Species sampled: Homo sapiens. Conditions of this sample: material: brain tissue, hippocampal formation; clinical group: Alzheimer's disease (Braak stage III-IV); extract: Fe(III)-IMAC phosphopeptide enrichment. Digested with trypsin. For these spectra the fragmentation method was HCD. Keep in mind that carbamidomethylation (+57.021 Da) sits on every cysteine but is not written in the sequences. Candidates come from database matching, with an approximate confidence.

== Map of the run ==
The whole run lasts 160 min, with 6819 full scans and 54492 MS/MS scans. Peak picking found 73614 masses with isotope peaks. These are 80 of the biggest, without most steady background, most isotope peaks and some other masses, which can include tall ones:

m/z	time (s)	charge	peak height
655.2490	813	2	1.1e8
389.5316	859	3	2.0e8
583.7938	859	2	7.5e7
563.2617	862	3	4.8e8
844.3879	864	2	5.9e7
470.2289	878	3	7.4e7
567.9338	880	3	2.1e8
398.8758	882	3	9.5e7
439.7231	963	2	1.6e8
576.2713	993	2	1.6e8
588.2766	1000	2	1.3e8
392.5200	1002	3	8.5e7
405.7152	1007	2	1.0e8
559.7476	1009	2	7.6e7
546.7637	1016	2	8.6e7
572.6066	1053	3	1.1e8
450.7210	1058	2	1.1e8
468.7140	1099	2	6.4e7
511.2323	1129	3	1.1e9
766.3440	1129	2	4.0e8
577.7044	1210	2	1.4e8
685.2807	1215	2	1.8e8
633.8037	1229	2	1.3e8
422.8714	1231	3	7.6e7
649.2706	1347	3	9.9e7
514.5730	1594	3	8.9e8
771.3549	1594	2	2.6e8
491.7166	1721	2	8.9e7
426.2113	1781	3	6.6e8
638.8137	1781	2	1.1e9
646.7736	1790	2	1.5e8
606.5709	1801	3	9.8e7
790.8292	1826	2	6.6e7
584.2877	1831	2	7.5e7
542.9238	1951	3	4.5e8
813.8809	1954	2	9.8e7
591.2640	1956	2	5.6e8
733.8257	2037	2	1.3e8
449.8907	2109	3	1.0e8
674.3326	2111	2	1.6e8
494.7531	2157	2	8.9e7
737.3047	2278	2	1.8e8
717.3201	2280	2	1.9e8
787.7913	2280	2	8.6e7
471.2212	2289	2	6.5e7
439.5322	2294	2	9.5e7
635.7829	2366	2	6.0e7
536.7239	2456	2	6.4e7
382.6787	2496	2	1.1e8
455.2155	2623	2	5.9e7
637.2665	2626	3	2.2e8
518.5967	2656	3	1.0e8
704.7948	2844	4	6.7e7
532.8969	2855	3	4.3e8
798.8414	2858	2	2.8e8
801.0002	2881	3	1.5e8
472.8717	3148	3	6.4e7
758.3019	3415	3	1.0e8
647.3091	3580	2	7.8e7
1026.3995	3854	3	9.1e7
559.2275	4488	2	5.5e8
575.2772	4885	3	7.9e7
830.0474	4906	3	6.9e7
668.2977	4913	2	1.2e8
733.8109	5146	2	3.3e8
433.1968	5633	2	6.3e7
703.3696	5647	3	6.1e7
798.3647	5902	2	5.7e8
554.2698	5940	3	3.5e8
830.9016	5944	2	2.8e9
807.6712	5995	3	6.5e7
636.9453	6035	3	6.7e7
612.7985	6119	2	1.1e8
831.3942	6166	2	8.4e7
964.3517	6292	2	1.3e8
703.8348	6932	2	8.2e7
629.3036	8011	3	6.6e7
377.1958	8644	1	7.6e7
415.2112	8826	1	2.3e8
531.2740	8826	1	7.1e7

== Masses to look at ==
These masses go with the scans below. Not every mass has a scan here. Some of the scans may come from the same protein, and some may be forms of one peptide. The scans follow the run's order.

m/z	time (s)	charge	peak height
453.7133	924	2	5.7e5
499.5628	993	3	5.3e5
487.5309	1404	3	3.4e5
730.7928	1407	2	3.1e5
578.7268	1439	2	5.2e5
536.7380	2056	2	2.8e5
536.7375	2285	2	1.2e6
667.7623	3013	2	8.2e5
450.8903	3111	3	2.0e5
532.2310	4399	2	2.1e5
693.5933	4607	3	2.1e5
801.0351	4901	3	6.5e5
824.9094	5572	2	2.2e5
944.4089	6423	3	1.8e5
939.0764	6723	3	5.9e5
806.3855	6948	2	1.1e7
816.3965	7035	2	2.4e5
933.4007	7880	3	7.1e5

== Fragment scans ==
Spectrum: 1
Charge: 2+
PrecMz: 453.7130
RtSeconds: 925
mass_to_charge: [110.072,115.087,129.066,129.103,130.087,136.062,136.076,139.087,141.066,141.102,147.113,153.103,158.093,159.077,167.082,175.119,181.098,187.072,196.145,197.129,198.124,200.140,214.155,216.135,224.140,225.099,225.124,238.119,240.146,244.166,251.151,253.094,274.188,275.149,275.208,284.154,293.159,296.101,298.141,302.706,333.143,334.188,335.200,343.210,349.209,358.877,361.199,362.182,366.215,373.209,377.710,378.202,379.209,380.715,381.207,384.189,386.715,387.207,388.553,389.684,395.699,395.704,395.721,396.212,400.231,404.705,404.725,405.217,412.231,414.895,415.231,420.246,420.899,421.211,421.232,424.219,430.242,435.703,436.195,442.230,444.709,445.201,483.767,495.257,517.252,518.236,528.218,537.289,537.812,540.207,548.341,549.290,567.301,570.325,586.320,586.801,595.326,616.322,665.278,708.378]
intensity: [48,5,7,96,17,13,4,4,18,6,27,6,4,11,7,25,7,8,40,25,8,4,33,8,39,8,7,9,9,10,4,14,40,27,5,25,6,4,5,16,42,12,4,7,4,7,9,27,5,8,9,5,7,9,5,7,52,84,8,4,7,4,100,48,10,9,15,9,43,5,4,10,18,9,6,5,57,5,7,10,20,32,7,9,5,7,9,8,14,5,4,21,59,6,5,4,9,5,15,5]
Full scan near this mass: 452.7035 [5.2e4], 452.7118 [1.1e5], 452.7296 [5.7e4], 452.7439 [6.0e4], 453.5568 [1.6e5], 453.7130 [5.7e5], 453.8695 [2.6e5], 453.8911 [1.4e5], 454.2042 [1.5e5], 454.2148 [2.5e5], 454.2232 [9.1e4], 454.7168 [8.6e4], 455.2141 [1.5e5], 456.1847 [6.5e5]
Candidates:
1) QLHSS[Phospho]VR [80%]
2) QLHS[Phospho]SVR [15%]
Assignments (top candidate): 175.119: y1, 274.188: y2, 528.218: y4, 665.278: y5, 333.143: y5++, 389.684: y6++, 379.209: b3, 158.093: y1-NH3, 343.210: y3-H3PO4, 430.242: y4-H3PO4, 567.301: y5-H3PO4, 284.154: y5-H3PO4++, 224.140: b2-H2O, 225.124: b2-NH3, 361.199: b3-H2O, 362.182: b3-NH3, 214.155: a2, 404.725: p-H3PO4++, 444.709: p-H2O++, 445.201: p-NH3++, 110.072: Imm-H

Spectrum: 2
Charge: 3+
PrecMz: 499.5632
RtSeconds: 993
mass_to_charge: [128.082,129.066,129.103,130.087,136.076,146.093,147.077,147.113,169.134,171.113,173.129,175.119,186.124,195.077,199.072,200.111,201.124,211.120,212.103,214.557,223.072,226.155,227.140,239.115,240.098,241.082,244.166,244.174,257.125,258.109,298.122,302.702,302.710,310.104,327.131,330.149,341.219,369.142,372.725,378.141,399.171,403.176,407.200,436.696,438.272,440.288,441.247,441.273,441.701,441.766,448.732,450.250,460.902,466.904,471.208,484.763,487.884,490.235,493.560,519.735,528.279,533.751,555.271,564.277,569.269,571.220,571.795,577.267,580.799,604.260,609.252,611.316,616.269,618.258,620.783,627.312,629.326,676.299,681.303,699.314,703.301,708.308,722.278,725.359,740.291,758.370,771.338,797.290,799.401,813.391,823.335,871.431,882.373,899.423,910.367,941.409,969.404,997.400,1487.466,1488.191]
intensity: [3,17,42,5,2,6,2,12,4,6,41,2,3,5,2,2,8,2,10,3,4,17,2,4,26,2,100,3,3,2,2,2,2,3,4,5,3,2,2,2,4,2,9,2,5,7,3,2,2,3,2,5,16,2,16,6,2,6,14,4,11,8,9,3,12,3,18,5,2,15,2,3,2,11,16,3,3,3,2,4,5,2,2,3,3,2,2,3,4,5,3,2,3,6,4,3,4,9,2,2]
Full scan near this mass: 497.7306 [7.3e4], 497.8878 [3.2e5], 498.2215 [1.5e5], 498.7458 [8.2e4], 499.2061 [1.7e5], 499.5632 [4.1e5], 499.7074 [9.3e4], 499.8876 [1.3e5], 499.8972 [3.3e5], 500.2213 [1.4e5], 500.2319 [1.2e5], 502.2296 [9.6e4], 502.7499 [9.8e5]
Candidates:
1) QQSSSSRES[Phospho]PVPK [75%]
2) QQSSSS[Phospho]RESPVPK [20%]
Assignments (top candidate): 147.113: y1, 244.166: y2, 440.288: y4, 490.235: y8++, 533.751: y9++, 577.267: y10++, 620.783: y11++, 257.125: b2, 129.103: y1-H2O, 130.087: y1-NH3, 226.155: y2-H2O, 227.140: y2-NH3, 441.247: y8-H3PO4++, 484.763: y9-H3PO4++, 528.279: y10-H3PO4++, 571.795: y11-H3PO4++, 676.299: y12-NH3++, 239.115: b2-H2O, 240.098: b2-NH3, 327.131: b3-NH3, 436.696: b8-H2O++, 618.258: b11-H2O++, 466.904: p-H3PO4+++, 493.560: p-H2O+++

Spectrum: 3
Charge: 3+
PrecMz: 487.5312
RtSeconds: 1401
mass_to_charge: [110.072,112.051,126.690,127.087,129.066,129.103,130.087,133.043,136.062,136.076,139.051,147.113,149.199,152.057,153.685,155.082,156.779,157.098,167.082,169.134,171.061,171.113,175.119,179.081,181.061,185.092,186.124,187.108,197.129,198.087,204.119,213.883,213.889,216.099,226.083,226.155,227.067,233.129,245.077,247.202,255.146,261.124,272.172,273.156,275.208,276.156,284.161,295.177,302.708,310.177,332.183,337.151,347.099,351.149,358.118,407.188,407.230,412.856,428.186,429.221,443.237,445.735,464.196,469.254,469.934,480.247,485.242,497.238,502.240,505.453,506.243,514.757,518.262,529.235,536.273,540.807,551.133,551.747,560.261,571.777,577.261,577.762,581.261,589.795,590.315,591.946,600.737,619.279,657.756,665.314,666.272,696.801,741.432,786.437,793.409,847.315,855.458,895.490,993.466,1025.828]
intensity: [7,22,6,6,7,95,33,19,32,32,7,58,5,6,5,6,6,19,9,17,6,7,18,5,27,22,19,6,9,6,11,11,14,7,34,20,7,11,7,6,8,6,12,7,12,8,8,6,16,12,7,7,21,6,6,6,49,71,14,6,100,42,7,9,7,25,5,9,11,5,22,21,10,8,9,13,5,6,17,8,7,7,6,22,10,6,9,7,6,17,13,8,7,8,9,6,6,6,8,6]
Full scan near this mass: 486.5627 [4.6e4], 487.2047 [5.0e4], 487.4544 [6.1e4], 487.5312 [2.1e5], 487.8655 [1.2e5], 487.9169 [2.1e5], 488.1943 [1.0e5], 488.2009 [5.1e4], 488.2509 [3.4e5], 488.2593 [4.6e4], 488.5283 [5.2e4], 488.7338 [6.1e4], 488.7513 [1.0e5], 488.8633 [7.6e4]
Candidates:
1) ENCS[Phospho]PKEEPYK [99%]
Assignments: 147.113: y1, 310.177: y2, 407.230: y3, 204.119: y3++, 536.273: y4, 665.314: y5, 793.409: y6, 445.735: y7++, 529.235: y8++, 666.272: y10++, 129.103: y1-H2O, 130.087: y1-NH3, 518.262: y4-H2O, 480.247: y8-H3PO4++, 560.261: y9-H3PO4++, 600.737: y9-NH3++, 657.756: y10-NH3++, 226.083: b2-H2O, 227.067: b2-NH3, 216.099: a2, 133.043: Imm-C(cam), 136.076: Imm-Y

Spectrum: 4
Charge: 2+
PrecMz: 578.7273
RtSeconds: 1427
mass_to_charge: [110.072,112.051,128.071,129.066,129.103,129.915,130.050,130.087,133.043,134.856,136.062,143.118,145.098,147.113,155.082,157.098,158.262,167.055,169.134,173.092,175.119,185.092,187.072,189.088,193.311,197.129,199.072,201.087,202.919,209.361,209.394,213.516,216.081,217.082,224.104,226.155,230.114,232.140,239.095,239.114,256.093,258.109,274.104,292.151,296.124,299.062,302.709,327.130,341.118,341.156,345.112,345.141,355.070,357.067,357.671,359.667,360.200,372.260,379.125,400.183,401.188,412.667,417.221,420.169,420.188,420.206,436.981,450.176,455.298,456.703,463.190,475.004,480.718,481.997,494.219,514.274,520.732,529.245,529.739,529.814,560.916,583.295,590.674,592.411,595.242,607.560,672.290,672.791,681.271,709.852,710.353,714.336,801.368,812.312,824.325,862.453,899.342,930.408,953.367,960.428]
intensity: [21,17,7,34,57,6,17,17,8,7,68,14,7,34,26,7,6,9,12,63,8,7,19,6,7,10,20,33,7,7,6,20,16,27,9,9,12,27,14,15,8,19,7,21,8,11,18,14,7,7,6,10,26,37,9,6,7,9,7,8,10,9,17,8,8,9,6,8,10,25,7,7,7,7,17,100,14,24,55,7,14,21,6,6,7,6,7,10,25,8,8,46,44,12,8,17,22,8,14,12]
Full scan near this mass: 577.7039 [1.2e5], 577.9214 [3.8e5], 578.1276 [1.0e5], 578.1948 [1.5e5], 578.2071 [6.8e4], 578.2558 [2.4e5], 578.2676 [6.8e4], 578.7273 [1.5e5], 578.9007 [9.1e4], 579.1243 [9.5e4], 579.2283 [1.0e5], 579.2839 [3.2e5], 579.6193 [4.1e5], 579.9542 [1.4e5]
Candidates:
1) AGESMS[Phospho]PGQGR [99%]
Assignments: 175.119: y1, 232.140: y2, 360.200: y3, 417.221: y4, 514.274: y5, 681.271: y6, 812.312: y7, 899.342: y8, 450.176: y8++, 129.066: b2, 258.109: b3, 345.141: b4, 583.295: y6-H3PO4, 292.151: y6-H3PO4++, 714.336: y7-H3PO4, 357.671: y7-H3PO4++, 801.368: y8-H3PO4, 401.188: y8-H3PO4++, 930.408: y9-H3PO4, 494.219: y10-H3PO4++, 327.130: b4-H2O, 230.114: a3, 529.739: p-H3PO4++, 256.093: GES-H2O internal, 274.104: GES internal

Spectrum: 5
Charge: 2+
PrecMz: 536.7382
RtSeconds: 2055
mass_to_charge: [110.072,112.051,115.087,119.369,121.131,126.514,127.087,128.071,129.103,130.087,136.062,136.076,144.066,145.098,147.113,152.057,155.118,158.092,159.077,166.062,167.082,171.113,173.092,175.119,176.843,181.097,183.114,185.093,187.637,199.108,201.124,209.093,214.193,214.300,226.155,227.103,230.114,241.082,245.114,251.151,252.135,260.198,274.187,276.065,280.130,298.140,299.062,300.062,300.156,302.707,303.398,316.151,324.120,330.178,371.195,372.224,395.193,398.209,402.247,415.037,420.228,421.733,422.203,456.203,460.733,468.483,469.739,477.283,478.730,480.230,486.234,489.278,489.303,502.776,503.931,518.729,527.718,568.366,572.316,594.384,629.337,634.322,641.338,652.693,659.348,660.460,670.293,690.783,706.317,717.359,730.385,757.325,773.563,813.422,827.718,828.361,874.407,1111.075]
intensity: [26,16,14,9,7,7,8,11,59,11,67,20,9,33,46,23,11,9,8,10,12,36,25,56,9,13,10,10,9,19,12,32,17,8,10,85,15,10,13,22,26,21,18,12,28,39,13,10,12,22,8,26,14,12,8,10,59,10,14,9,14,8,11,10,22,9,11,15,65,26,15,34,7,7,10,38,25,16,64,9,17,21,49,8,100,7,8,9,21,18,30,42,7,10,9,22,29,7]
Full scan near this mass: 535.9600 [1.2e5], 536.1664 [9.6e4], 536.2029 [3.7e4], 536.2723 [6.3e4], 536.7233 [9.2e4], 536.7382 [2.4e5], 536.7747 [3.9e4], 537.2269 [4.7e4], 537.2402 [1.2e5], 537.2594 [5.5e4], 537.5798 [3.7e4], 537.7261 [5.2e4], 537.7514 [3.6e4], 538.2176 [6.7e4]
Candidates:
1) [Acetyl]-TTAST[Phospho]SQVR [90%]
2) [Acetyl]-TTASTS[Phospho]QVR [10%]
Assignments (top candidate): 175.119: y1, 274.187: y2, 402.247: y3, 489.278: y4, 670.293: y5, 757.325: y6, 828.361: y7, 144.066: b1, 245.114: b2, 316.151: b3, 158.092: y1-NH3, 572.316: y5-H3PO4, 659.348: y6-H3PO4, 330.178: y6-H3PO4++, 730.385: y7-H3PO4, 456.203: y8-H2O++, 227.103: b2-H2O, 298.140: b3-H2O

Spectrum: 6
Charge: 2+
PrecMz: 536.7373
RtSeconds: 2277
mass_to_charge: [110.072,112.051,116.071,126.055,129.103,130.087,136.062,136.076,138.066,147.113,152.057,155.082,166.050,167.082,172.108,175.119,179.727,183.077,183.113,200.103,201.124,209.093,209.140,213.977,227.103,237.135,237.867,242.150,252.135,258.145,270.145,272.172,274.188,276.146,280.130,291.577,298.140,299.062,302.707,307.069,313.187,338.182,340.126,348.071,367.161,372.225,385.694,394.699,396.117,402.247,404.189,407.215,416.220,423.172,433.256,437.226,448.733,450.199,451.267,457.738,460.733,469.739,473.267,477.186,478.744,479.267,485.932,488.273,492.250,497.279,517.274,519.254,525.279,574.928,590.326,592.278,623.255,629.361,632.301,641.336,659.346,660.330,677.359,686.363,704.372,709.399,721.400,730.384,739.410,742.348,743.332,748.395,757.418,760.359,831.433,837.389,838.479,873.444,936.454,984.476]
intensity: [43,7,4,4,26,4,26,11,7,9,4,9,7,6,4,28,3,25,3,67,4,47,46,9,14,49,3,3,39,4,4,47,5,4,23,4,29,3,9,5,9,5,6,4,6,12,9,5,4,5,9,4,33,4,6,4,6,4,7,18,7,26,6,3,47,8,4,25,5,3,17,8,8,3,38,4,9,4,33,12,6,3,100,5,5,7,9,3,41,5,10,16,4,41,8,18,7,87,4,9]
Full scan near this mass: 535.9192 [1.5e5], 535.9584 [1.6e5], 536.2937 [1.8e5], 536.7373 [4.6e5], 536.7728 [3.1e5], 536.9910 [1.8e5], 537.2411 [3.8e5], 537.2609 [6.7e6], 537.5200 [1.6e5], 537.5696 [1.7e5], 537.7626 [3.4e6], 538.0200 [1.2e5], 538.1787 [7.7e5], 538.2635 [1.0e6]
The same precursor as scan 5, but 4 min later. A modification may sit on another residue here, which would move the fragments between the two sites. The peaks in common include that scan's y1, y2 and y3.
Candidates:
1) [Acetyl]-TT[Phospho]ASTSQVR [90%]
2) [Acetyl]-T[Phospho]TASTSQVR [5%]
Assignments (top candidate): 175.119: y1, 274.188: y2, 402.247: y3, 590.326: y5, 677.359: y6, 748.395: y7, 396.117: b3, 659.346: y6-H2O, 660.330: y6-NH3, 730.384: y7-H2O, 831.433: y8-H3PO4, 416.220: y8-H3PO4++, 227.103: b2-H3PO4, 307.069: b2-H2O, 298.140: b3-H3PO4, 116.071: a1
Apparently also in the isolation window: AQLQDLNDR [z=2] - 200.103: b2, 313.187: b3, 404.189: y3, 517.274: y4, 632.301: y5, 760.359: y6, 873.444: y7

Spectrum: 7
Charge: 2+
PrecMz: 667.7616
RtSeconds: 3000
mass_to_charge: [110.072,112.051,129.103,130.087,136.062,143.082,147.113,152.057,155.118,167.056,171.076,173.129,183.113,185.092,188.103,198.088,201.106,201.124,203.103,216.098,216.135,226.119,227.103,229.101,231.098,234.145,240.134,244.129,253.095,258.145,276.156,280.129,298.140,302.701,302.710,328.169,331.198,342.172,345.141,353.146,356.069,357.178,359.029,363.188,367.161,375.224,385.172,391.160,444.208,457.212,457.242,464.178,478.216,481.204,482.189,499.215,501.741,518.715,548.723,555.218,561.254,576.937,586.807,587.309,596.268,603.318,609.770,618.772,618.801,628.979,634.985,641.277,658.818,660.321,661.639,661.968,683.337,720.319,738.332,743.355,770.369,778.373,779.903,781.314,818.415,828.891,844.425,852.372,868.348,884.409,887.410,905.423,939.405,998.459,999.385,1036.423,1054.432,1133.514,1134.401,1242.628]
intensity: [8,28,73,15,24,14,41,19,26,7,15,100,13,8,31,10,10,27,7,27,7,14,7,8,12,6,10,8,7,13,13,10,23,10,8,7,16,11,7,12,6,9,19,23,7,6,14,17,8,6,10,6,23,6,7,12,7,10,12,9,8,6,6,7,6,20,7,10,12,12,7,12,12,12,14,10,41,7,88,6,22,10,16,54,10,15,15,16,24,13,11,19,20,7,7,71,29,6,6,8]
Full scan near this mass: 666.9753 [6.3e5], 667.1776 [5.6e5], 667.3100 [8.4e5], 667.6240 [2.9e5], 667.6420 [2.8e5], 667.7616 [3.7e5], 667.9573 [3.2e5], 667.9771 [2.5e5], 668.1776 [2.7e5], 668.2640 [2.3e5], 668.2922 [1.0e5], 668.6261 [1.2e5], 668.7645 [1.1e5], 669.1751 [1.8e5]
Candidates:
1) S[Phospho]IDSNPYDTDK [75%]
2) SIDS[Phospho]NPYDTDK [20%]
Assignments (top candidate): 147.113: y1, 363.188: y3, 478.216: y4, 641.277: y5, 738.332: y6, 852.372: y7, 939.405: y8, 1054.432: y9, 129.103: y1-H2O, 130.087: y1-NH3, 244.129: y2-H2O, 720.319: y6-H2O, 1036.423: y9-H2O, 518.715: y9-H2O++, 183.113: b2-H3PO4, 298.140: b3-H3PO4, 385.172: b4-H3PO4, 499.215: b5-H3PO4, 596.268: b6-H3PO4, 253.095: a2, 618.772: p-H3PO4++

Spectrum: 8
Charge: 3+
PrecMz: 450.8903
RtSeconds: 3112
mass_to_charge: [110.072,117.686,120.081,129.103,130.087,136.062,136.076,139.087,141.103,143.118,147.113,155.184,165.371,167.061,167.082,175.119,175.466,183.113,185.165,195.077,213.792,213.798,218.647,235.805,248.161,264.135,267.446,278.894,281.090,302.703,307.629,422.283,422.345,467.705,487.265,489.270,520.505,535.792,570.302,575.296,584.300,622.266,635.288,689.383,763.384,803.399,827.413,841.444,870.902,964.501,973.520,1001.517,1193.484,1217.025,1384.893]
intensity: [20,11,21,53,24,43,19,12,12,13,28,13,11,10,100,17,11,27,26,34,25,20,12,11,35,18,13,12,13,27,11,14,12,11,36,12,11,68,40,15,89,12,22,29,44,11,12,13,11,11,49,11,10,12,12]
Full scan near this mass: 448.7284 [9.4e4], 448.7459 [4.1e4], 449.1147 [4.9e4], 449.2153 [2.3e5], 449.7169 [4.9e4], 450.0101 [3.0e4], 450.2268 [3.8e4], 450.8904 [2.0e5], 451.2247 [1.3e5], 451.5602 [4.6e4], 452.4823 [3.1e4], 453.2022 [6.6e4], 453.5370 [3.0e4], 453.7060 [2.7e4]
Candidates:
1) IS[Phospho]PPIKEEETK [99%]
Assignments: 147.113: y1, 248.161: y2, 635.288: y5, 763.384: y6, 973.520: y8, 487.265: y8++, 535.792: y9++, 281.090: b2, 129.103: y1-H2O, 130.087: y1-NH3, 570.302: y10-H3PO4++, 183.113: b2-H3PO4, 827.413: b7-H2O

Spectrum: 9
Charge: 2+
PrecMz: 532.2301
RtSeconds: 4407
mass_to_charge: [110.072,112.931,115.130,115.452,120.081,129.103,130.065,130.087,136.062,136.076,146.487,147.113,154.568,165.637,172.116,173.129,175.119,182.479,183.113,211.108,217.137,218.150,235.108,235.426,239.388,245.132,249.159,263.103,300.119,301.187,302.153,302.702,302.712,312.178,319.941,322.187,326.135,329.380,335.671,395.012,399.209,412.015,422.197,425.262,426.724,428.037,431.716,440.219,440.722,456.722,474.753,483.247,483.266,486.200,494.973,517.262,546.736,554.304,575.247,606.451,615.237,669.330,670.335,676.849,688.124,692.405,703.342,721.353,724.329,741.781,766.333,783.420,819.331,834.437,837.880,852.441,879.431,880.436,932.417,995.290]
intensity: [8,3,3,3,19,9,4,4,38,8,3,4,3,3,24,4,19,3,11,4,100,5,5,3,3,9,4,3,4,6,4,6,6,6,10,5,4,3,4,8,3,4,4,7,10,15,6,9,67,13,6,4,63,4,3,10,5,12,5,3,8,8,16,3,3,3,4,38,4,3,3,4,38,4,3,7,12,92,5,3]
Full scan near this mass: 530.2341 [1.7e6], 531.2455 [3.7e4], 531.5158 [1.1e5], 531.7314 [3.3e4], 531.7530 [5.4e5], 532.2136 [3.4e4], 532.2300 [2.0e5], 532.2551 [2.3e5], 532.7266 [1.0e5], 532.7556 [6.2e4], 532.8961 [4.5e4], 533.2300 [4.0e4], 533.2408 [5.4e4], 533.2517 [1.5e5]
Candidates:
1) MIGFSET[Phospho]AK [60%]
2) MIGFS[Phospho]ETAK [40%]
Assignments (top candidate): 147.113: y1, 218.150: y2, 615.237: y5, 819.331: y7, 932.417: y8, 245.132: b2, 302.153: b3, 129.103: y1-H2O, 130.087: y1-NH3, 301.187: y3-H3PO4, 517.262: y5-H3PO4, 721.353: y7-H3PO4, 834.437: y8-H3PO4, 217.137: a2, 483.247: p-H3PO4++, 120.081: Imm-F

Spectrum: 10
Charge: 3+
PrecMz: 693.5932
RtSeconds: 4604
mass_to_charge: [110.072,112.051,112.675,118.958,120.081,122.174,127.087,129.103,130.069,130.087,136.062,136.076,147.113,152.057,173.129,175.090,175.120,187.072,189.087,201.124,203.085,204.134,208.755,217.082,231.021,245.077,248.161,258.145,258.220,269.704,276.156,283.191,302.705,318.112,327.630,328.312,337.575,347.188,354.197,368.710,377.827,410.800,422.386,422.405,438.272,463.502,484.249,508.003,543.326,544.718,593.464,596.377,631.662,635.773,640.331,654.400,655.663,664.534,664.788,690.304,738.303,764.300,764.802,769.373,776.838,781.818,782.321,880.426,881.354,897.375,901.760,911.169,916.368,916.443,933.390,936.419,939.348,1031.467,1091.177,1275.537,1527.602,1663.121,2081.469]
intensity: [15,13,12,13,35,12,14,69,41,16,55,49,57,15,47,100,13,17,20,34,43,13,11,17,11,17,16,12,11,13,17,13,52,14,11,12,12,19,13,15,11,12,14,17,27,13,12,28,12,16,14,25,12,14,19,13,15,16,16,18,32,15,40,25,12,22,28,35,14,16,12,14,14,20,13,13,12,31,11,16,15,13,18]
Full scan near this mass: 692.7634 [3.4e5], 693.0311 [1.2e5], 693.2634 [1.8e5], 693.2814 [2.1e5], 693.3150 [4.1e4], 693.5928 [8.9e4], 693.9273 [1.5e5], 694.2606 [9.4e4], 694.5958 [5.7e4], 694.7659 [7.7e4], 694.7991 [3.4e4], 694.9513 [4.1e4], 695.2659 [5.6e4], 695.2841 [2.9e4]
Candidates:
1) MADTSS[Phospho]MDEDFESDYKK [95%]
2) MADTS[Phospho]SMDEDFESDYKK [5%]
Assignments (top candidate): 147.113: y1, 438.272: y3, 640.331: y5, 769.373: y6, 916.443: y7, 1031.467: y8, 1275.537: y10, 203.085: b2, 318.112: b3, 129.103: y1-H2O, 130.087: y1-NH3, 738.303: y12-H3PO4++, 781.818: y13-H3PO4++, 175.090: a2, 120.081: Imm-F, 136.076: Imm-Y, 782.321: y13-H3PO4++ isotope

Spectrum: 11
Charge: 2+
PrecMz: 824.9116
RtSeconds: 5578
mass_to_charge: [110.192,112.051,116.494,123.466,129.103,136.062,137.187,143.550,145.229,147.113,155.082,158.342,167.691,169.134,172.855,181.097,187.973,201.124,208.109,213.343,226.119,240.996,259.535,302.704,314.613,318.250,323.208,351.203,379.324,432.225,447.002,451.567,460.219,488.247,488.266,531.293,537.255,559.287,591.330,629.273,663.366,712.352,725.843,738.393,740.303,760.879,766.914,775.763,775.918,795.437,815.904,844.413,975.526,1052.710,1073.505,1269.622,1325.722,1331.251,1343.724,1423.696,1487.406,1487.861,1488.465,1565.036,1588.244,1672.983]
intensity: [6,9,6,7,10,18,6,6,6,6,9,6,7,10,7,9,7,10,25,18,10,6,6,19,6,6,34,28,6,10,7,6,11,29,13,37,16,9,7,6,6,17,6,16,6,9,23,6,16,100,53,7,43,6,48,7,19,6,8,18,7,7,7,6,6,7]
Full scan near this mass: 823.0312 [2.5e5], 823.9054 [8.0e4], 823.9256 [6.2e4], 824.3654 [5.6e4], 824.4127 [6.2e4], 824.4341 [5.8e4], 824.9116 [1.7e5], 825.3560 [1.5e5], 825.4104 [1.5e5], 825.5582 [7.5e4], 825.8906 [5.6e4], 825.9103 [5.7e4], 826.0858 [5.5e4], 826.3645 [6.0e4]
Candidates:
1) QPPGPVPT[Phospho]PPLPSER [90%]
Assignments: 488.247: y4, 795.437: y7, 1073.505: y9, 537.255: y9++, 1269.622: y11, 1423.696: y13, 712.352: y13++, 760.879: y14++, 226.119: b2, 975.526: y9-H3PO4, 488.266: y9-H3PO4++, 1325.722: y13-H3PO4, 663.366: y13-H3PO4++, 208.109: b2-H2O, 460.219: b5-NH3, 559.287: b6-NH3, 775.918: p-H3PO4++, 815.904: p-H2O++, 155.082: PG internal, 351.203: PGPV internal, 629.273: PGPVPT[Phospho] internal

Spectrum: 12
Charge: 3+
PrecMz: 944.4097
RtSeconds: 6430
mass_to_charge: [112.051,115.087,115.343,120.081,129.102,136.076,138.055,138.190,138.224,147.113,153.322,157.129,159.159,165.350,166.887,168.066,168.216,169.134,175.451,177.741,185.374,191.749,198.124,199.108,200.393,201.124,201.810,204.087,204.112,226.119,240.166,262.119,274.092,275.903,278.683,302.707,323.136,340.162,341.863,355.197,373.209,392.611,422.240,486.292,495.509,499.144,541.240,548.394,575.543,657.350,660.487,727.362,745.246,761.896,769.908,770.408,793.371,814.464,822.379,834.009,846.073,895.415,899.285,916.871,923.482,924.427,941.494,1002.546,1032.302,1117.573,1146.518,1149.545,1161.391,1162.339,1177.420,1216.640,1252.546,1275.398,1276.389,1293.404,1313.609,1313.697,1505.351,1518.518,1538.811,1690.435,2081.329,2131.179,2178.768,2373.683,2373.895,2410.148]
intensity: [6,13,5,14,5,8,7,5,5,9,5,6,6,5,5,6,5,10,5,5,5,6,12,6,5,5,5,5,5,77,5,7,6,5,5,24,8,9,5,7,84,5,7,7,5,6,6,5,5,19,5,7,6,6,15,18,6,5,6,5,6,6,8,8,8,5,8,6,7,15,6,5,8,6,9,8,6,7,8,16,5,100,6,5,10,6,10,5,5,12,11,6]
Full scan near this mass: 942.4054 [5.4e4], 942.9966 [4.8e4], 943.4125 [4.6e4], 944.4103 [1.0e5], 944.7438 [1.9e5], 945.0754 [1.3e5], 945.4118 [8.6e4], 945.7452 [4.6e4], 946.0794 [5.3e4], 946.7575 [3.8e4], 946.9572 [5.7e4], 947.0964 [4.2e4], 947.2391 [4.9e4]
Candidates:
1) QS[Phospho]SM[Oxidation]DSEGNFNPQPVDTSNITIPEK [35%]
2) QSS[Phospho]M[Oxidation]DSEGNFNPQPVDTSNITIPEK [30%]
3) QSSM[Oxidation]DS[Phospho]EGNFNPQPVDTSNITIPEK [25%]
Assignments (top candidate): 147.113: y1, 373.209: y3, 486.292: y4, 814.464: y7, 1002.546: y9, 1117.573: y10, 1216.640: y11, 1313.697: y12, 657.350: y12++, 1538.811: y14, 769.908: y14++, 1032.302: b9, 1293.404: b11, 1518.518: b13, 129.102: y1-H2O, 355.197: y3-H2O, 1162.339: b10-NH3, 1275.398: b11-H2O, 1276.389: b11-NH3, 340.162: NPQ internal, 422.240: PQPV internal, 120.081: Imm-F, 770.408: y14++ isotope

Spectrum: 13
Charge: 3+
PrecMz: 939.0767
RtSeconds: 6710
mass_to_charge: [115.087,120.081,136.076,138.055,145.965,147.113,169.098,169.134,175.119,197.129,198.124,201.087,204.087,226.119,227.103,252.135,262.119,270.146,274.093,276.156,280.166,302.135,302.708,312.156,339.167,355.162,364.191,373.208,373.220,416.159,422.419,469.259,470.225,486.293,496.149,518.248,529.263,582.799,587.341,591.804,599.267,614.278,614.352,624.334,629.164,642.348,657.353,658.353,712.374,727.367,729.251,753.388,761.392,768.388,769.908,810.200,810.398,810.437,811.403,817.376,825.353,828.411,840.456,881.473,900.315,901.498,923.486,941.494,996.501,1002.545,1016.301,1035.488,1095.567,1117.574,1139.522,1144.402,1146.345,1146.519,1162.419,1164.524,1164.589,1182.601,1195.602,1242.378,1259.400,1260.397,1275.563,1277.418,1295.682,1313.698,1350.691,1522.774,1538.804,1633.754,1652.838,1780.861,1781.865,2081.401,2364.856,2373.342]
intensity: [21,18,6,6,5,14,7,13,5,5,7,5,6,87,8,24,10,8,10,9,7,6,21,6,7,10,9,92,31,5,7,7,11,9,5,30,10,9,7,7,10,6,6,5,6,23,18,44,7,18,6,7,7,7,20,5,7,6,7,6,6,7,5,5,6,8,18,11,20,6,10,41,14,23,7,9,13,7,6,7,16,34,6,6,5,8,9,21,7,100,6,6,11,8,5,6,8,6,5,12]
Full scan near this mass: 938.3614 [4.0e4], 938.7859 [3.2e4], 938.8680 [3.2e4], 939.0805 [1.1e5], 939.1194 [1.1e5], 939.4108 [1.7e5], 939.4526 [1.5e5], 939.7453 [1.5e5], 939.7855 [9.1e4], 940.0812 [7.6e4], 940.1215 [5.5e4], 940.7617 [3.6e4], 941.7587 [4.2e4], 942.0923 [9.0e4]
Candidates:
1) QS[Phospho]SMDSEGNFNPQPVDTSNITIPEK [55%]
2) QSS[Phospho]MDSEGNFNPQPVDTSNITIPEK [40%]
3) QSSMDS[Phospho]EGNFNPQPVDTSNITIPEK [5%]
Assignments (top candidate): 147.113: y1, 276.156: y2, 373.208: y3, 486.293: y4, 587.341: y5, 901.498: y8, 1002.545: y9, 1117.574: y10, 1313.698: y12, 657.353: y12++, 1538.804: y14, 769.908: y14++, 1652.838: y15, 629.164: b5, 1016.301: b9, 1277.418: b11, 1295.682: y12-H2O, 712.374: y13-H2O++, 761.392: y14-NH3++, 416.159: b4-H3PO4, 1146.345: b10-NH3, 1259.400: b11-H2O, 1260.397: b11-NH3, 312.156: PVD internal, 614.278: PVDTSN internal, 120.081: Imm-F

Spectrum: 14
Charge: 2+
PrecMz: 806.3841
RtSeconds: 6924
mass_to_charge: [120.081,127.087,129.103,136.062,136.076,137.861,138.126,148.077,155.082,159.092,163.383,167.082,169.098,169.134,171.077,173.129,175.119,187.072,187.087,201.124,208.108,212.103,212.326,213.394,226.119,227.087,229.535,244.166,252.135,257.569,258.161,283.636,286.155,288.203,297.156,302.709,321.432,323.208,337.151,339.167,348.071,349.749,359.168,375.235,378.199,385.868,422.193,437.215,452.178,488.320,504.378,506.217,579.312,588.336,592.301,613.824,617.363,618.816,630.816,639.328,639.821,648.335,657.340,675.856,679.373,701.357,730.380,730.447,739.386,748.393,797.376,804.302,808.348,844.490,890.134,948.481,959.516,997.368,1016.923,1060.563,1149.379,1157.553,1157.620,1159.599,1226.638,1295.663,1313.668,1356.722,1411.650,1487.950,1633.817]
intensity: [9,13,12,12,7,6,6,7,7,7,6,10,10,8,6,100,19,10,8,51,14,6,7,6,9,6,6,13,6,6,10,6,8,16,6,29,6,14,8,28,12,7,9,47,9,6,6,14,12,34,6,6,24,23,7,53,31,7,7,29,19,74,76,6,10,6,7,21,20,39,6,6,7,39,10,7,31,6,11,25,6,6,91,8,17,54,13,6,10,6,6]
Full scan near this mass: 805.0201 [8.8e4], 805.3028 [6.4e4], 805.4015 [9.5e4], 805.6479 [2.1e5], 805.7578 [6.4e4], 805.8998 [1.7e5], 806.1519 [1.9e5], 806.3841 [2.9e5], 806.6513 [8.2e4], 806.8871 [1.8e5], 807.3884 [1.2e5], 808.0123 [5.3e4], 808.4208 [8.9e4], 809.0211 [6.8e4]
Candidates:
1) SLSS[Phospho]PTDNLELSLR [99%]
Assignments: 175.119: y1, 288.203: y2, 375.235: y3, 488.320: y4, 617.363: y5, 730.447: y6, 844.490: y7, 959.516: y8, 1060.563: y9, 1157.620: y10, 579.312: y10++, 1411.650: y12, 201.124: b2, 1226.638: y11-H3PO4, 613.824: y11-H3PO4++, 1313.668: y12-H3PO4, 657.340: y12-H3PO4++, 173.129: a2, 797.376: p-H2O++

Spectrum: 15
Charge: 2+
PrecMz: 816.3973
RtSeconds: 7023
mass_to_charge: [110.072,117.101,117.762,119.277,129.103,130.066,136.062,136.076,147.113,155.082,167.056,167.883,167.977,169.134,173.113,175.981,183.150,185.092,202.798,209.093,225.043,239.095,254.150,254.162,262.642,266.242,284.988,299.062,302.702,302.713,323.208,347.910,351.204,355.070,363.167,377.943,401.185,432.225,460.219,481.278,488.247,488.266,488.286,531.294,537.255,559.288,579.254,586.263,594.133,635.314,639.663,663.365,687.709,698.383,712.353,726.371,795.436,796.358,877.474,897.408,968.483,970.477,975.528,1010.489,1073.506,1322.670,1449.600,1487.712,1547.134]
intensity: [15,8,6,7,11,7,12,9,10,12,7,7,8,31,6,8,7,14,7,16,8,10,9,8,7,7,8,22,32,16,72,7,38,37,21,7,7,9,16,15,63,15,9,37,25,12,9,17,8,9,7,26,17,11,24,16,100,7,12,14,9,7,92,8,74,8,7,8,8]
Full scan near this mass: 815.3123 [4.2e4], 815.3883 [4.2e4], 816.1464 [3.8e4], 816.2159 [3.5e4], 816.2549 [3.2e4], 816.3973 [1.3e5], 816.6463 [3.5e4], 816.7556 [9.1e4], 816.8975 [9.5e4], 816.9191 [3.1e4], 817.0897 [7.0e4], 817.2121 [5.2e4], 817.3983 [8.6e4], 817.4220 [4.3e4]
Compared with scan 11, this peptide measures about 17.03 Da lighter. Recurring here: scan 11's y4, y7, y9, y9++ and y13++. Shifted by that mass: scan 11's b2 to 209.093.
Candidates:
1) [Gln->pyro-Glu]-QPPGPVPT[Phospho]PPLPSER [99%]
Assignments: 488.247: y4, 698.383: y6, 795.436: y7, 1073.506: y9, 537.255: y9++, 635.314: y11++, 712.353: y13++, 209.093: b2, 363.167: b4, 460.219: b5, 559.288: b6, 975.528: y9-H3PO4, 488.266: y9-H3PO4++, 663.365: y13-H3PO4++, 432.225: a5, 531.294: a6, 155.082: PG internal, 185.092: PS internal, 254.150: GPV internal, 351.204: PGPV internal, 586.263: PT[Phospho]PPL internal

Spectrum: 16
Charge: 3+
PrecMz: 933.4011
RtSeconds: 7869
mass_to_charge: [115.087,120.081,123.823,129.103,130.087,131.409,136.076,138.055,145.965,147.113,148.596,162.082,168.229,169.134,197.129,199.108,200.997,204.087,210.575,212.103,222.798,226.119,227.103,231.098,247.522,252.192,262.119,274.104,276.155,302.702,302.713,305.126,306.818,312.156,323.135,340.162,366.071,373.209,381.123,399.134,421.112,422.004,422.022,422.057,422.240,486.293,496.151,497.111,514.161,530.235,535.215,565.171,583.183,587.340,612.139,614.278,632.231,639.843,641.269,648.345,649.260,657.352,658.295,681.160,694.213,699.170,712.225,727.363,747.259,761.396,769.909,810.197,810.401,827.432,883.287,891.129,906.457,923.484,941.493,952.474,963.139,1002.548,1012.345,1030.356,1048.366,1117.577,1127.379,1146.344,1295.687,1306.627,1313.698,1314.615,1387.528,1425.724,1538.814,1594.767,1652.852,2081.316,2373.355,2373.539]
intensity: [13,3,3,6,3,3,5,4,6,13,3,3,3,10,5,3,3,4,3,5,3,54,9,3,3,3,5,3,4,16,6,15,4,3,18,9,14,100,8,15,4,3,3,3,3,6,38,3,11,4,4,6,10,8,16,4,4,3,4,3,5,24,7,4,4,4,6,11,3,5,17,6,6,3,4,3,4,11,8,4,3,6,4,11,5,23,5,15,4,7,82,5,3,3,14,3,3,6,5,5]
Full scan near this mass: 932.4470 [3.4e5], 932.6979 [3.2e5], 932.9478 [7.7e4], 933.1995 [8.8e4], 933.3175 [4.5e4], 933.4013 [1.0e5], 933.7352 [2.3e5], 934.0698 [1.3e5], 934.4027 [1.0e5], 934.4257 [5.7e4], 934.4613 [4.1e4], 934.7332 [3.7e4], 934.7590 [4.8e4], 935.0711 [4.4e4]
Candidates:
1) [Gln->pyro-Glu]-QS[Phospho]SMDSEGNFNPQPVDTSNITIPEK [50%]
2) [Gln->pyro-Glu]-QSS[Phospho]MDSEGNFNPQPVDTSNITIPEK [45%]
Assignments (top candidate): 147.113: y1, 276.155: y2, 373.209: y3, 486.293: y4, 587.340: y5, 1002.548: y9, 1117.577: y10, 1313.698: y12, 657.352: y12++, 1538.814: y14, 769.909: y14++, 1652.852: y15, 366.071: b3, 497.111: b4, 612.139: b5, 699.170: b6, 1146.344: b10, 129.103: y1-H2O, 130.087: y1-NH3, 1295.687: y12-H2O, 648.345: y12-H2O++, 761.396: y14-NH3++, 399.134: b4-H3PO4, 514.161: b5-H3PO4, 681.160: b6-H2O, 810.197: b7-H2O, 1048.366: b10-H3PO4, 1387.528: b13-H3PO4, 169.134: PV-CO internal, 197.129: PV internal, 199.108: PE-CO internal, 212.103: NP internal, 226.119: PQ internal, 227.103: PE internal, 262.119: NF internal, 274.104: SEG internal, 312.156: PVD internal, 340.162: NPQ internal, 422.240: PQPV internal, 614.278: PVDTSN internal, 120.081: Imm-F

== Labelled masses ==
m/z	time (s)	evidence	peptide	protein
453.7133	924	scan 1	QLHSS[Phospho]VR (site uncertain)	GIT1 (or a close relative)
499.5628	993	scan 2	QQSSSSRES[Phospho]PVPK (site uncertain)	RASAL2 (or a close relative)
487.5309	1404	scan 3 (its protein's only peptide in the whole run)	ENCS[Phospho]PKEEPYK	SLC5A3 (rests on one peptide)
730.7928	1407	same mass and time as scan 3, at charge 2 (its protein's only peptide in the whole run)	ENCS[Phospho]PKEEPYK	SLC5A3 (rests on one peptide)
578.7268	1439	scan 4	AGESMS[Phospho]PGQGR	RYR2
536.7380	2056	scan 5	[Acetyl]-TTAST[Phospho]SQVR (site uncertain)	FTH1
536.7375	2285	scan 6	[Acetyl]-TT[Phospho]ASTSQVR (site uncertain)	FTH1
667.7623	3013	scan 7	S[Phospho]IDSNPYDTDK (site uncertain)	NSF
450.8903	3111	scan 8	IS[Phospho]PPIKEEETK	ZC3H14
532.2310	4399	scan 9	MIGFSET[Phospho]AK (site uncertain)	NSF
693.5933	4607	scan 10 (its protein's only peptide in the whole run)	MADTSS[Phospho]MDEDFESDYKK (site uncertain)	USP32 (rests on one peptide)
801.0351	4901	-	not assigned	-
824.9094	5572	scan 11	QPPGPVPT[Phospho]PPLPSER	GIT1
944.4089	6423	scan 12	QS[Phospho]SM[Oxidation]DSEGNFNPQPVDTSNITIPEK (site uncertain)	RYR2
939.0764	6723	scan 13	QS[Phospho]SMDSEGNFNPQPVDTSNITIPEK (site uncertain)	RYR2
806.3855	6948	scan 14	SLSS[Phospho]PTDNLELSLR	GIT1
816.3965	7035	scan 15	[Gln->pyro-Glu]-QPPGPVPT[Phospho]PPLPSER	GIT1
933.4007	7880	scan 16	[Gln->pyro-Glu]-QS[Phospho]SMDSEGNFNPQPVDTSNITIPEK (site uncertain)	RYR2

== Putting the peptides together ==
- Scans 1, 11, 14 and 15: 3 peptides of ARF GTPase-activating protein GIT1 (GIT1, Q9Y2X7). These scans cover residues 136-142, 359-372 and 473-487 of its 761 residues. 1 of the peptides could also come from a close relative.
- Scans 4, 12, 13 and 16: 2 peptides of Ryanodine receptor 2 (RYR2, Q92736). These scans cover residues 1490-1500 and 2692-2716 of its 4967 residues.
- Scans 7 and 9: 2 peptides of Vesicle-fusing ATPase (NSF, P46459). These scans cover residues 106-116 and 573-581 of its 744 residues.